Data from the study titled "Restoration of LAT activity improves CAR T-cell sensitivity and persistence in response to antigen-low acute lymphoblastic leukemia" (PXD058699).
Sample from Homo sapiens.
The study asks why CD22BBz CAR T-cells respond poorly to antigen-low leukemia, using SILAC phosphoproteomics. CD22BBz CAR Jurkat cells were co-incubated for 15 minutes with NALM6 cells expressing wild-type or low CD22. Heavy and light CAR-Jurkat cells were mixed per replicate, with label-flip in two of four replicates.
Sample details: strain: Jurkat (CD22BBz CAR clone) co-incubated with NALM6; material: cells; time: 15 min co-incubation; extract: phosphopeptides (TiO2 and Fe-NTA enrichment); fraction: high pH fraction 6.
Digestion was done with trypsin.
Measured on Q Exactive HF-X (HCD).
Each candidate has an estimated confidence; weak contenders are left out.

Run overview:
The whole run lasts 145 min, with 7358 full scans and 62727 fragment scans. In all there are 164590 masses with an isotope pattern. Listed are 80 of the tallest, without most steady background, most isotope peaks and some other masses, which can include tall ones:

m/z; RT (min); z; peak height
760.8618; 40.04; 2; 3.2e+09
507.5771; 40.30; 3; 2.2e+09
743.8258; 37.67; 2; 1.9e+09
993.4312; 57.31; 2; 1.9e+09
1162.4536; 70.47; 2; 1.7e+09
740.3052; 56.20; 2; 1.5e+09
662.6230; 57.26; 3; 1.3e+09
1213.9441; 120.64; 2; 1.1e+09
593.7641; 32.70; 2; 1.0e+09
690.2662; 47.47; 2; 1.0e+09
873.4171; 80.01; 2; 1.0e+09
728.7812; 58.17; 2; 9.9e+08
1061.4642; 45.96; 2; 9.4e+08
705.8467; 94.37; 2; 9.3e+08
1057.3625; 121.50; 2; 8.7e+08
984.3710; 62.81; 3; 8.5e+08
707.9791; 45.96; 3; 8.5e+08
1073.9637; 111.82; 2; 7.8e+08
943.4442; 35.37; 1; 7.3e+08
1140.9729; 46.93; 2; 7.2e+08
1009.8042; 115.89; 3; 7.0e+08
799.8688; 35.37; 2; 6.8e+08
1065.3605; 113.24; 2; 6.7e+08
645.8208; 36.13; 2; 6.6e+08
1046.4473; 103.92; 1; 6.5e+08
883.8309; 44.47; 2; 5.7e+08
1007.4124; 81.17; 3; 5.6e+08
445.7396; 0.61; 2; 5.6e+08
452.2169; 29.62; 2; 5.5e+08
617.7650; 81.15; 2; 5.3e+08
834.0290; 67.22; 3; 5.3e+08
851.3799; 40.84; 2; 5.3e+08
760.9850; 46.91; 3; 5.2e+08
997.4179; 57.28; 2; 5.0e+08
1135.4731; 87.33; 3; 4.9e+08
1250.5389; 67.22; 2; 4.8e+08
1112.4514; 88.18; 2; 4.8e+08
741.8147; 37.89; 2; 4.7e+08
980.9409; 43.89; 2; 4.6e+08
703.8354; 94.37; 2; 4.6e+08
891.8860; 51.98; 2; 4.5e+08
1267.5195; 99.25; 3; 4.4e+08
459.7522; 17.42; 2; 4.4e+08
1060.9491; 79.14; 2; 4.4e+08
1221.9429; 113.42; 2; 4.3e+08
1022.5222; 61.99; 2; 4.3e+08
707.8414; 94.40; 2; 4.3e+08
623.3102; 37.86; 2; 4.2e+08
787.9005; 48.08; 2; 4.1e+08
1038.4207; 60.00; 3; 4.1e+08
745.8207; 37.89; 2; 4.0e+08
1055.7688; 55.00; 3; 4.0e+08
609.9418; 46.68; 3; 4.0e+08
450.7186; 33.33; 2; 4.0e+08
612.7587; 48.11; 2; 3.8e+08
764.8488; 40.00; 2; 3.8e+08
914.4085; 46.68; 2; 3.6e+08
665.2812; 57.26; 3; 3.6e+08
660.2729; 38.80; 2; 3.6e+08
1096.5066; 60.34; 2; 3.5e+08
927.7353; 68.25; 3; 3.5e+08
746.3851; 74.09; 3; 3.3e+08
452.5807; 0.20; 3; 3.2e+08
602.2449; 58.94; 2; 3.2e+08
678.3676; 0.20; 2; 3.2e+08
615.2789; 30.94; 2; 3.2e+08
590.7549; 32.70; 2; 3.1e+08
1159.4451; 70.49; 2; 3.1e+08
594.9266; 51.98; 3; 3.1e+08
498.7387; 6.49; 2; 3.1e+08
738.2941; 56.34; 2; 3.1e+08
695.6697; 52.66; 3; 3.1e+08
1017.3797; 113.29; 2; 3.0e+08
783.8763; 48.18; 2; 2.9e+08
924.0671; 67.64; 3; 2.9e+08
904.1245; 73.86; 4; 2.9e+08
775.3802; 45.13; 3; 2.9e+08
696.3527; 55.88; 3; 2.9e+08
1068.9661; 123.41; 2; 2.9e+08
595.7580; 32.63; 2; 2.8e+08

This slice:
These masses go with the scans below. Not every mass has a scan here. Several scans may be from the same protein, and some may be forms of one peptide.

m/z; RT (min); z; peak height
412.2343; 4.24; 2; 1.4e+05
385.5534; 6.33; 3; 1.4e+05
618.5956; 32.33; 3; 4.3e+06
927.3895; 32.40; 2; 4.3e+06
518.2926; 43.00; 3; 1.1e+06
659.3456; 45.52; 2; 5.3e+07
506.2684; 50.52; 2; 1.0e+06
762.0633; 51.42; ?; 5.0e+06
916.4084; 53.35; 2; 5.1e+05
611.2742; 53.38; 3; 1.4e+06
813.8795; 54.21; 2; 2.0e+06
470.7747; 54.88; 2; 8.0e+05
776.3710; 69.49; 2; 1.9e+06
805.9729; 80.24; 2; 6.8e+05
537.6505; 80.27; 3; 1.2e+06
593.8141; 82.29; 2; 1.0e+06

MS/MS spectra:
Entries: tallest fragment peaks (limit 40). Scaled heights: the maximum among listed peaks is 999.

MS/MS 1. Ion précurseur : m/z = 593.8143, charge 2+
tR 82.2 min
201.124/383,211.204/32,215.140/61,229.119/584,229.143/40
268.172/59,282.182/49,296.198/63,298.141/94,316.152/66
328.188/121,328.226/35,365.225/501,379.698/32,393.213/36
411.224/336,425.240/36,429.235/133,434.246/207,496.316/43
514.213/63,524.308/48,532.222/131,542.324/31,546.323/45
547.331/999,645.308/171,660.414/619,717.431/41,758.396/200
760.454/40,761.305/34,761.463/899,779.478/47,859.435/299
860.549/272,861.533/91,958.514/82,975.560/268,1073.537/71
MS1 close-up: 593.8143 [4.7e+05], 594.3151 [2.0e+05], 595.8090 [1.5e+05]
Ion assignments:
268.172: y2
365.225: y3
532.222: y4
645.308: y5
758.396: y6
379.698: y6++
859.435: y7
958.514: y8
1073.537: y9
229.119: b2
328.188: b3
429.235: b4
542.324: b5
434.246: y4-H3PO4
514.213: y4-H2O
547.331: y5-H3PO4
660.414: y6-H3PO4
761.463: y7-H3PO4
975.560: y9-H3PO4
411.224: b4-H2O
524.308: b5-H2O
201.124: a2
215.140: internal-TI
298.141: internal-DVT-H2O
316.152: internal-DVT
328.226: internal-TIL
Leading candidate: LDVTILS[Phospho]PSR[Label:13C(6)]
Match probability: 99%
Other candidates: nothing close
Source protein: Filamin-B (FLNB, O75369)

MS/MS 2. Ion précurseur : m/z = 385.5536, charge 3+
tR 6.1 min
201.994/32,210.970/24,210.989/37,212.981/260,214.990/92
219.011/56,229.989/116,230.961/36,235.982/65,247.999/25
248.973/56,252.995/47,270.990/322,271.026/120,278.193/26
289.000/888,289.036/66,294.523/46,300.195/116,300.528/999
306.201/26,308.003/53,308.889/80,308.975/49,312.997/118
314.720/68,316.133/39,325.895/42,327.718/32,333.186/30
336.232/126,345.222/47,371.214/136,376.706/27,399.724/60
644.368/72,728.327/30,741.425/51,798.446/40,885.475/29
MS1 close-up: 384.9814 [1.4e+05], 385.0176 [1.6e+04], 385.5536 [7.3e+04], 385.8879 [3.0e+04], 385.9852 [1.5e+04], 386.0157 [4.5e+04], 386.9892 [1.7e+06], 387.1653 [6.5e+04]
Ion assignments:
345.222: y3
644.368: y6
741.425: y7
371.214: y7++
798.446: y8
399.724: y8++
885.475: y9
Leading candidate: VVASGPGLEHGK[Label:2H(4)]
Match probability: 80%
Other candidates: nothing close
Source protein: Filamin-B (FLNB, O75369), if the peptide is right

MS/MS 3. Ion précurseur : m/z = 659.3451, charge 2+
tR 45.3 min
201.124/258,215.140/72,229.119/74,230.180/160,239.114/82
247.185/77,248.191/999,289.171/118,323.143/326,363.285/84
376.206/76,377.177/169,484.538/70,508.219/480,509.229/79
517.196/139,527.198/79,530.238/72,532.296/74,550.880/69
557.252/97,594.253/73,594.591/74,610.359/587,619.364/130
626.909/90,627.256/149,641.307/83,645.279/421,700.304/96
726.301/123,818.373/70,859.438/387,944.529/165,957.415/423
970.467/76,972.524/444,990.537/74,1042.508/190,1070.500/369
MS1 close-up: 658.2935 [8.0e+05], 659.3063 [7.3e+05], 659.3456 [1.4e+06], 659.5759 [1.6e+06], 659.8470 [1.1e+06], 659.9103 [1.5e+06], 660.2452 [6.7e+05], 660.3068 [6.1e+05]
Ion assignments:
248.191: y2
957.415: b9
1070.500: b10
230.180: y2-H2O
289.171: b3-H2O
376.206: b4-H3PO4
859.438: b9-H3PO4
972.524: b10-H3PO4
1042.508: a10
610.359: p-H3PO4++
201.124: internal-SL
Leading candidate: R[Label:13C(6)]GSS[Phospho]PGSLEIPK[Label:2H(4)]
Match probability: 45%
Other candidates: R[Label:13C(6)]GS[Phospho]SPGSLEIPK[Label:2H(4)] (confidence 30%); R[Label:13C(6)]GSSPGS[Phospho]LEIPK[Label:2H(4)] (confidence 10%)
The peaks do not settle the modification site.
Source protein: Ral GTPase-activating protein subunit alpha-1 (RALGAPA1, Q6GYQ0)

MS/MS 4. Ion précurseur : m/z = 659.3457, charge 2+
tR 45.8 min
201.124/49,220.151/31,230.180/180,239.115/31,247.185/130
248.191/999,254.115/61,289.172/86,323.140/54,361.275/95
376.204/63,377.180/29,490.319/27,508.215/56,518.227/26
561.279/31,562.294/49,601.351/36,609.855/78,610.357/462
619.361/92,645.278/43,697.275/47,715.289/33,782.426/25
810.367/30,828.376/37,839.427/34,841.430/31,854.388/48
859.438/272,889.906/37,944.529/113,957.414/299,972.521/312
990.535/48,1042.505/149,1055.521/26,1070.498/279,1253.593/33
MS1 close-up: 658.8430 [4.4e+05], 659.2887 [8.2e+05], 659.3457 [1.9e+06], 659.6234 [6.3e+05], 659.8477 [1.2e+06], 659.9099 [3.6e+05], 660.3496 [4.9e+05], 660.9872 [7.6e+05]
Ion assignments:
248.191: y2
361.275: y3
490.319: y4
220.151: b2
715.289: b7
828.376: b8
957.414: b9
1070.498: b10
230.180: y2-H2O
289.172: b3-H2O
376.204: b4-H3PO4
697.275: b7-H2O
810.367: b8-H2O
859.438: b9-H3PO4
972.521: b10-H3PO4
1042.505: a10
610.357: p-H3PO4++
201.124: internal-SL
Leading candidate: R[Label:13C(6)]GSS[Phospho]PGSLEIPK[Label:2H(4)]
Match probability: 50%
Other candidates: R[Label:13C(6)]GS[Phospho]SPGSLEIPK[Label:2H(4)] (confidence 45%)
The peaks do not settle the modification site.
Source protein: Ral GTPase-activating protein subunit alpha-1 (RALGAPA1, Q6GYQ0)

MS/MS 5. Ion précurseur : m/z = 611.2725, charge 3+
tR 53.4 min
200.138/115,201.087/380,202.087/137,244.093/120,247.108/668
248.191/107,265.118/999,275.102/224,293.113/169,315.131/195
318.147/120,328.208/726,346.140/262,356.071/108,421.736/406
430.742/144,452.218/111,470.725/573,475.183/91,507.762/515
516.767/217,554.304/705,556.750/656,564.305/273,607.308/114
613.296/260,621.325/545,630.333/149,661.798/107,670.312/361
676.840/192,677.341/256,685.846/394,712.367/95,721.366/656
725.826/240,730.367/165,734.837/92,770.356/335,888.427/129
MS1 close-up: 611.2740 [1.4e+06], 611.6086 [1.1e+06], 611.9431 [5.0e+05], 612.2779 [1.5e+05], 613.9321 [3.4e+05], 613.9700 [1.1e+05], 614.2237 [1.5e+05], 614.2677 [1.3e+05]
Ion assignments:
328.208: y2
554.304: y4
470.725: y7++
556.750: y9++
613.296: y10++
670.312: y11++
734.837: y12++
770.356: y13++
293.113: b2
421.736: y7-H3PO4++
507.762: y9-H3PO4++
564.305: y10-H3PO4++
621.325: y11-H3PO4++
661.798: y11-NH3++
685.846: y12-H3PO4++
725.826: y12-H2O++
721.366: y13-H3PO4++
275.102: b2-H2O
346.140: b3-H2O
475.183: b4-H2O
265.118: a2
201.087: internal-AE
244.093: internal-EN
315.131: internal-AEN
Leading candidate: EYAENIGDGR[Label:13C(6)]S[Phospho]PEFR[Label:13C(6)]
Match probability: 99%
Other candidates: nothing close
Source protein: Beta-catenin-like protein 1 (CTNNBL1, Q8WYA6)

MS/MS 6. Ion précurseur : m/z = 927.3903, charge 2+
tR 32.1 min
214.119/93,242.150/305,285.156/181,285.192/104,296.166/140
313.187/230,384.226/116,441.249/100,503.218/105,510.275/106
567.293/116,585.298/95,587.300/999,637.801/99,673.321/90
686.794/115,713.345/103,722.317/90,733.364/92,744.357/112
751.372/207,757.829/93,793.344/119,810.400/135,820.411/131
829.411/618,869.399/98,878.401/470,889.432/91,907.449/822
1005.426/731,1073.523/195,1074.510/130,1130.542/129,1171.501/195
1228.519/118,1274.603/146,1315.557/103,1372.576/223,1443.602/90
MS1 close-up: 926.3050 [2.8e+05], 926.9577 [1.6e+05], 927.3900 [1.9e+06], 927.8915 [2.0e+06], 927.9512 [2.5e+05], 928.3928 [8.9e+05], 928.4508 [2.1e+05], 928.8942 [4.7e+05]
Ion assignments:
296.166: y2
587.300: y5
1005.426: y9
503.218: y9++
242.150: b3
313.187: b4
384.226: b5
441.249: b6
585.298: b8
713.345: y7-H3PO4
810.400: y8-H3PO4
907.449: y9-H3PO4
1171.501: y11-H3PO4
1228.519: y12-H3PO4
1315.557: y13-H3PO4
1372.576: y14-H3PO4
686.794: y14-H3PO4++
1443.602: y15-H3PO4
722.317: y15-H3PO4++
757.829: y16-H3PO4++
793.344: y17-H3PO4++
510.275: b7-H2O
567.293: b8-H2O
751.372: b10-H3PO4
285.192: a4
878.401: p-H3PO4++
214.119: internal-AAA
285.156: internal-AAAA
Leading candidate: VAAAAGSGPS[Phospho]PPGS[Phospho]PGHDR[Label:13C(6)]
Match probability: 99%
Other candidates: nothing close
Source protein: Phosphatidylinositol 4-kinase type 2-alpha (PI4K2A, Q9BTU6)

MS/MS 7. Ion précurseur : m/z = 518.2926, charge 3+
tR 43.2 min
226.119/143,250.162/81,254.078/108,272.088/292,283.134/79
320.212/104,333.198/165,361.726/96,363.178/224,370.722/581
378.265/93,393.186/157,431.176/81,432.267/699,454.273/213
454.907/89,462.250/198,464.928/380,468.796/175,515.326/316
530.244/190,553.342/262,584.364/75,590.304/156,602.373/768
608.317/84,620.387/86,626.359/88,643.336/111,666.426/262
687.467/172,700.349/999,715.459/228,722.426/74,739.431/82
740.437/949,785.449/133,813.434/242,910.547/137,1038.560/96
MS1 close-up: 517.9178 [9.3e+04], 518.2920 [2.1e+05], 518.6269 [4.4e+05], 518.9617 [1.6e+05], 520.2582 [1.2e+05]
Ion assignments:
378.265: y3
515.326: y4
740.437: y6
370.722: y6++
910.547: y8
250.162: b2
431.176: b3
530.244: b4
643.336: b5
700.349: b6
813.434: b7
626.359: y5-NH3
553.342: y10-NH3++
333.198: b3-H3PO4
432.267: b4-H3PO4
602.373: b6-H3PO4
715.459: b7-H3PO4
226.119: internal-PQ
363.178: internal-PQH
462.250: internal-PQHV
590.304: internal-PQHVQ
Leading candidate: R[Label:13C(6)]ST[Phospho]VLGLPQHVQK[Label:2H(4)]
Match probability: 70%
Other candidates: R[Label:13C(6)]S[Phospho]TVLGLPQHVQK[Label:2H(4)] (confidence 25%)
The peaks do not settle the modification site.
Source protein: NHS-like protein 3 (NHSL3, Q9P206)

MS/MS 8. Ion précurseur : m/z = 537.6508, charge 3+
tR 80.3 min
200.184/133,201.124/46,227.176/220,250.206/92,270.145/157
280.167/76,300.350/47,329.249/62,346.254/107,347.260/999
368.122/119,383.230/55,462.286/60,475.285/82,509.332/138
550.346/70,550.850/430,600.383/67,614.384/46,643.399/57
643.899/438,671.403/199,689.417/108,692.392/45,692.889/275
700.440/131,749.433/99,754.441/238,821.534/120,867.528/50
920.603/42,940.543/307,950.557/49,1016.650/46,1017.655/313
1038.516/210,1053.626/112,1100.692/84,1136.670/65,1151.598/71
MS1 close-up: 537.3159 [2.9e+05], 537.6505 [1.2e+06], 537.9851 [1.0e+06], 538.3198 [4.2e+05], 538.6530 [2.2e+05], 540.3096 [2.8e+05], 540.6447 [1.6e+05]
Ion assignments:
250.206: y2
347.260: y3
462.286: y4
689.417: y6
821.534: y7
920.603: y8
1017.655: y9
509.332: y9++
692.889: y12++
749.433: y13++
227.176: b2
329.249: y3-H2O
671.403: y6-H2O
1100.692: y10-H3PO4
550.850: y10-H3PO4++
600.383: y11-H3PO4++
643.899: y12-H3PO4++
700.440: y13-H3PO4++
201.124: internal-IS
368.122: internal-SVT[Phospho]
475.285: internal-K[Label:2H(4)]NID
Leading candidate: IISVT[Phospho]PVK[Label:2H(4)]NIDPVK[Label:2H(4)]
Match probability: 99%
Other candidates: nothing close
Source protein: Sister chromatid cohesion protein PDS5 homolog A (PDS5A, Q29RF7)

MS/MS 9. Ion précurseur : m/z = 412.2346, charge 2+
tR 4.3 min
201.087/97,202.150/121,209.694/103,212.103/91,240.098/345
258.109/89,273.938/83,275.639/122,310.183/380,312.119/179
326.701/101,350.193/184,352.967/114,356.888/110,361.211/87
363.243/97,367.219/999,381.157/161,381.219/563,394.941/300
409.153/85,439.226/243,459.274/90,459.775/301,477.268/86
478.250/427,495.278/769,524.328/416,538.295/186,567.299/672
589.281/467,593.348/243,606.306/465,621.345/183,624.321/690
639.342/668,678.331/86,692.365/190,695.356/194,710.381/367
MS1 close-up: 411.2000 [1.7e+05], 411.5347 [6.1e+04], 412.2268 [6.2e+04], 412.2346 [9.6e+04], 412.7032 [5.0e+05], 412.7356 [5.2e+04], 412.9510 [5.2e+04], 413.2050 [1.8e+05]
Ion assignments:
310.183: y2
439.226: y3
538.295: y4
639.342: y5
710.381: y6
692.365: y6-H2O
Leading candidate: LATVEER[Label:13C(6)]
Match probability: 99%
Other candidates: nothing close
Source protein: SWI/SNF-related matrix-associated actin-dependent regulator of chromatin subfamily B member 1 (SMARCB1, Q12824)

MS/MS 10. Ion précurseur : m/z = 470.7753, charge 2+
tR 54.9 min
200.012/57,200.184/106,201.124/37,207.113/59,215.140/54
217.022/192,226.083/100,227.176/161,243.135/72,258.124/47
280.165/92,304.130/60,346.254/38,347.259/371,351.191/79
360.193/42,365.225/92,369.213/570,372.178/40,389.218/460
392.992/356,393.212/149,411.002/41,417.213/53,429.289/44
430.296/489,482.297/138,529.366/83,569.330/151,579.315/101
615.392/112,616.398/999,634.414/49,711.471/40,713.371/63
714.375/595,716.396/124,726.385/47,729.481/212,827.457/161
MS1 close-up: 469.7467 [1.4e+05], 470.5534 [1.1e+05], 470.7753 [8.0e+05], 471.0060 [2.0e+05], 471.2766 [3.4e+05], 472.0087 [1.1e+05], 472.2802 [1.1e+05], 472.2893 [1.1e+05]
Ion assignments:
347.259: y3
714.375: y6
827.457: y7
227.176: b2
430.296: y4-H3PO4
529.366: y5-H3PO4
616.398: y6-H3PO4
729.481: y7-H3PO4
201.124: internal-IS
Leading candidate: IISVT[Phospho]PVK[Label:2H(4)]
Match probability: 98%
Other candidates: nothing close
Source protein: Sister chromatid cohesion protein PDS5 homolog A (PDS5A, Q29RF7)

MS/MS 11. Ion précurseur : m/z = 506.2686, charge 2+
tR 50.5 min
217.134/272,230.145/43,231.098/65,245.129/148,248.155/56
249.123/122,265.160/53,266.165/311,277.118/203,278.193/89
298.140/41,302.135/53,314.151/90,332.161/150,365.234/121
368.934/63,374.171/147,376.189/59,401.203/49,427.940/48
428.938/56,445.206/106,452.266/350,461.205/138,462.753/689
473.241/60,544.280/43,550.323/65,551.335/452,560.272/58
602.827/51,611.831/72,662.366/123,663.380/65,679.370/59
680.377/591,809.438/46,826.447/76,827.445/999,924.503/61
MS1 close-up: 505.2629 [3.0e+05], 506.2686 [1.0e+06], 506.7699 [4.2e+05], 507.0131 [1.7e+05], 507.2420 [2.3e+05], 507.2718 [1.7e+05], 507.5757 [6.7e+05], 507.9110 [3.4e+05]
Ion assignments:
266.165: y2
365.234: y3
452.266: y4
551.335: y5
680.377: y6
827.445: y7
924.503: y8
462.753: y8++
332.161: b3
461.205: b4
560.272: b5
248.155: y2-H2O
662.366: y6-H2O
809.438: y7-H2O
314.151: b3-H2O
217.134: internal-PF-CO
245.129: internal-PF
249.123: internal-FE-CO
277.118: internal-FE
302.135: internal-SVD
374.171: internal-PFE
376.189: internal-FEV
401.203: internal-VSVD
473.241: internal-PFEV
Leading candidate: SPFEVSVDK[Label:2H(4)]
Match probability: 99%
Other candidates: nothing close
Source protein: Filamin-B (FLNB, O75369)

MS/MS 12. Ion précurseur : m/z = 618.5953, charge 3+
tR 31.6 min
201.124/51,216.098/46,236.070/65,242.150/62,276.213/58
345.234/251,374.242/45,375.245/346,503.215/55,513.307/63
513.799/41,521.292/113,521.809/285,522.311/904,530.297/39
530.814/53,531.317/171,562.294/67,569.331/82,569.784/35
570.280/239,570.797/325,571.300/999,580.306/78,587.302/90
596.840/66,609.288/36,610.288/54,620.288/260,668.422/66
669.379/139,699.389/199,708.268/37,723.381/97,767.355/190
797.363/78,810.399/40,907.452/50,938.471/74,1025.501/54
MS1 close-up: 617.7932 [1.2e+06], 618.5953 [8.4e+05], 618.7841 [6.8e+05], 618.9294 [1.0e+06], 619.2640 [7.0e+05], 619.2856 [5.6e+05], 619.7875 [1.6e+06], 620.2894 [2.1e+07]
Ion assignments:
587.302: y5
503.215: y9++
242.150: b3
570.280: y5-NH3
810.399: y8-H3PO4
907.452: y9-H3PO4
Leading candidate: VAAAAGSGPS[Phospho]PPGS[Phospho]PGHDR[Label:13C(6)]
Match probability: 40%
Other candidates: VAAAAGS[Phospho]GPSPPGS[Phospho]PGHDR[Label:13C(6)] (confidence 20%)
The peaks do not settle the modification site.
Source protein: Phosphatidylinositol 4-kinase type 2-alpha (PI4K2A, Q9BTU6), if the peptide is right

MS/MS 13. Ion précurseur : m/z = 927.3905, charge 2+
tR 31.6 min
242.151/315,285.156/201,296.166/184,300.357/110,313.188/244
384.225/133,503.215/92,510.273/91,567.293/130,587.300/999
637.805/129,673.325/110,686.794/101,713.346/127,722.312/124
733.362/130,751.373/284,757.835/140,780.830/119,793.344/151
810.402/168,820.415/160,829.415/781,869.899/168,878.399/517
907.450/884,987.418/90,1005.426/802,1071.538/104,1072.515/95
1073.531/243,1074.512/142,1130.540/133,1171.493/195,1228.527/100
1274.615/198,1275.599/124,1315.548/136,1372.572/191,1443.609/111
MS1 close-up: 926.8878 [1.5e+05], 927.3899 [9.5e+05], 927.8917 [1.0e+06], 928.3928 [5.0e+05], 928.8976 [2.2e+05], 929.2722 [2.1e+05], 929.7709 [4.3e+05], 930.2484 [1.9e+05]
Same precursor as scan 6 and at about the same time. Shared peaks include scan 6's b3, b4, b5, y2, y5, y9 and y9++.
Ion assignments:
296.166: y2
587.300: y5
1005.426: y9
503.215: y9++
242.151: b3
313.188: b4
384.225: b5
713.346: y7-H3PO4
810.402: y8-H3PO4
907.450: y9-H3PO4
987.418: y9-H2O
1171.493: y11-H3PO4
1228.527: y12-H3PO4
1315.548: y13-H3PO4
1372.572: y14-H3PO4
686.794: y14-H3PO4++
1443.609: y15-H3PO4
722.312: y15-H3PO4++
757.835: y16-H3PO4++
793.344: y17-H3PO4++
510.273: b7-H2O
567.293: b8-H2O
751.373: b10-H3PO4
878.399: p-H3PO4++
285.156: internal-AAAA
Leading candidate: VAAAAGSGPS[Phospho]PPGS[Phospho]PGHDR[Label:13C(6)]
Match probability: 99%
Other candidates: nothing close
Source protein: Phosphatidylinositol 4-kinase type 2-alpha (PI4K2A, Q9BTU6)

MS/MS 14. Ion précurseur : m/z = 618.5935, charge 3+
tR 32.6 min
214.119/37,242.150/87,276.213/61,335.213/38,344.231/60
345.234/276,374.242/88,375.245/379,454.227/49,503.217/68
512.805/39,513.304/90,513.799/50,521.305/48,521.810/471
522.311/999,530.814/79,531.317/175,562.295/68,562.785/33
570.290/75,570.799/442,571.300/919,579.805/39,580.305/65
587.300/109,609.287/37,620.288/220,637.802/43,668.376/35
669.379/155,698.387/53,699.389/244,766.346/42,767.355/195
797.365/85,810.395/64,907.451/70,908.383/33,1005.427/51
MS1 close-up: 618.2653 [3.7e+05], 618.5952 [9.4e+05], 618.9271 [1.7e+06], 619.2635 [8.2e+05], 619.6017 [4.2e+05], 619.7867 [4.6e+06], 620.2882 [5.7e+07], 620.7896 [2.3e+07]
Ion assignments:
587.300: y5
1005.427: y9
503.217: y9++
242.150: b3
810.395: y8-H3PO4
907.451: y9-H3PO4
454.227: y9-H3PO4++
Leading candidate: VAAAAGSGPS[Phospho]PPGS[Phospho]PGHDR[Label:13C(6)]
Match probability: 30%
Other candidates: VAAAAGS[Phospho]GPSPPGS[Phospho]PGHDR[Label:13C(6)] (confidence 25%)
The peaks do not settle the modification site.
Source protein: Phosphatidylinositol 4-kinase type 2-alpha (PI4K2A, Q9BTU6), if the peptide is right

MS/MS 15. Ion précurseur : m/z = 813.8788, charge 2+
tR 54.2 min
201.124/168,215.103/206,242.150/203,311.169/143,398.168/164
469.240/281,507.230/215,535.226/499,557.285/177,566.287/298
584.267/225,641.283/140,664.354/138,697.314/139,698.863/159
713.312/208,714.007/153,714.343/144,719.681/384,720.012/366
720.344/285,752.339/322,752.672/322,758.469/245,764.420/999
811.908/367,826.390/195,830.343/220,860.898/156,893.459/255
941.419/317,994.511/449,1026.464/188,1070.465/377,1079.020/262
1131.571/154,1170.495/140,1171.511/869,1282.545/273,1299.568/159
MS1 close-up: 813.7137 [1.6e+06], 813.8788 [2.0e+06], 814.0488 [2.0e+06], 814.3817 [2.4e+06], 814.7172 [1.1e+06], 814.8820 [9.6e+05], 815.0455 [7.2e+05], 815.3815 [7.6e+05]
Ion assignments:
311.169: y2
469.240: y4
584.267: y5
713.312: y6
826.390: y7
941.419: y8
1070.465: y9
1171.511: y10
1299.568: y11
215.103: b2
1282.545: y11-NH3
641.283: y11-H2O++
1026.464: b9-NH3
Leading candidate: VDIQTEDLEDGTC[Carbamidomethyl]K[Label:2H(4)]
Match probability: 99%
Other candidates: nothing close
Source protein: Filamin-B (FLNB, O75369)

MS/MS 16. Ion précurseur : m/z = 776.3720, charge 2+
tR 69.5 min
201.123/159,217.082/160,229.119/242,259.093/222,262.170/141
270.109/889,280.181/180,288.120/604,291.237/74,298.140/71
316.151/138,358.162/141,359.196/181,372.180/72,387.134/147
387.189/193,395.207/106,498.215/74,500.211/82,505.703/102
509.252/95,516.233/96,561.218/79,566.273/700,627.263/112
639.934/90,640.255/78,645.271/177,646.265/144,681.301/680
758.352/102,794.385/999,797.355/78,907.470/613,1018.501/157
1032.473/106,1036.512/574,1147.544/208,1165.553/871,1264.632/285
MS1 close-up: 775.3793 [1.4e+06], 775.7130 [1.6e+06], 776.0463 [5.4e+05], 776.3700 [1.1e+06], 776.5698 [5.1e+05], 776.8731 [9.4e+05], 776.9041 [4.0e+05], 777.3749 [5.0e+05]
Ion assignments:
280.181: y2
395.207: y3
509.252: y4
566.273: y5
681.301: y6
794.385: y7
907.470: y8
1036.512: y9
1165.553: y10
1264.632: y11
288.120: b3
387.189: b4
516.233: b5
645.271: b6
758.352: b7
262.170: y2-H2O
1018.501: y9-H2O
1147.544: y10-H2O
270.109: b3-H2O
627.263: b6-H2O
359.196: a4
201.123: internal-EV-CO
217.082: internal-SE
229.119: internal-EV
259.093: internal-EE
298.140: internal-SEV-H2O
316.151: internal-SEV
358.162: internal-EVE
372.180: internal-EEI
Leading candidate: ASEVEEILDGNDEK[Label:2H(4)]
Match probability: 99%
Other candidates: nothing close
Source protein: SWI/SNF-related matrix-associated actin-dependent regulator of chromatin subfamily B member 1 (SMARCB1, Q12824)

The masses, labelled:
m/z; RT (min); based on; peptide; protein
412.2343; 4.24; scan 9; LATVEER[Label:13C(6)]; SMARCB1
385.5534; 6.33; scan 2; VVASGPGLEHGK[Label:2H(4)] (uncertain); FLNB, if the peptide is right
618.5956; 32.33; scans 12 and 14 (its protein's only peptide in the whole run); VAAAAGSGPS[Phospho]PPGS[Phospho]PGHDR[Label:13C(6)] (only a guess); PI4K2A, if the peptide is right (rests on one peptide)
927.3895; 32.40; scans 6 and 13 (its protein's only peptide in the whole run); VAAAAGSGPS[Phospho]PPGS[Phospho]PGHDR[Label:13C(6)]; PI4K2A (rests on one peptide)
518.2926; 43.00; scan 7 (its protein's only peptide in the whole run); R[Label:13C(6)]ST[Phospho]VLGLPQHVQK[Label:2H(4)] (site uncertain); NHSL3 (rests on one peptide)
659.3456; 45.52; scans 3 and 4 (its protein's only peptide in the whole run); R[Label:13C(6)]GSS[Phospho]PGSLEIPK[Label:2H(4)] (site uncertain); RALGAPA1 (rests on one peptide)
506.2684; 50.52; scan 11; SPFEVSVDK[Label:2H(4)]; FLNB
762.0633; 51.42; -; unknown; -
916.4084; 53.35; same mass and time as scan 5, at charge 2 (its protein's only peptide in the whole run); EYAENIGDGR[Label:13C(6)]S[Phospho]PEFR[Label:13C(6)]; CTNNBL1 (rests on one peptide)
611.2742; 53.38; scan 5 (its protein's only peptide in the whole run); EYAENIGDGR[Label:13C(6)]S[Phospho]PEFR[Label:13C(6)]; CTNNBL1 (rests on one peptide)
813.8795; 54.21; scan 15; VDIQTEDLEDGTC[Carbamidomethyl]K[Label:2H(4)]; FLNB
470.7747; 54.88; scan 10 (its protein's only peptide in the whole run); IISVT[Phospho]PVK[Label:2H(4)]; PDS5A (rests on one peptide)
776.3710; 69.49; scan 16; ASEVEEILDGNDEK[Label:2H(4)]; SMARCB1
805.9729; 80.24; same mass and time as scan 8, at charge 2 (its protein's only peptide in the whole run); IISVT[Phospho]PVK[Label:2H(4)]NIDPVK[Label:2H(4)]; PDS5A (rests on one peptide)
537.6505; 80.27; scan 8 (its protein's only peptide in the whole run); IISVT[Phospho]PVK[Label:2H(4)]NIDPVK[Label:2H(4)]; PDS5A (rests on one peptide)
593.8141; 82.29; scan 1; LDVTILS[Phospho]PSR[Label:13C(6)]; FLNB

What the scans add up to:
- Scans 1, 11 and 15: 3 peptides of Filamin-B (FLNB, O75369). These scans cover residues 341-349, 977-986 and 2045-2058 of its 2602 residues. Scan 2 may belong here too.
- Scans 8 and 10: 2 peptides of Sister chromatid cohesion protein PDS5 homolog A (PDS5A, Q29RF7). These scans cover residues 1204-1217 of its 1337 residues.
- Scans 9 and 16: 2 peptides of SWI/SNF-related matrix-associated actin-dependent regulator of chromatin subfamily B member 1 (SMARCB1, Q12824). These scans cover residues 54-60 and 93-106 of its 385 residues.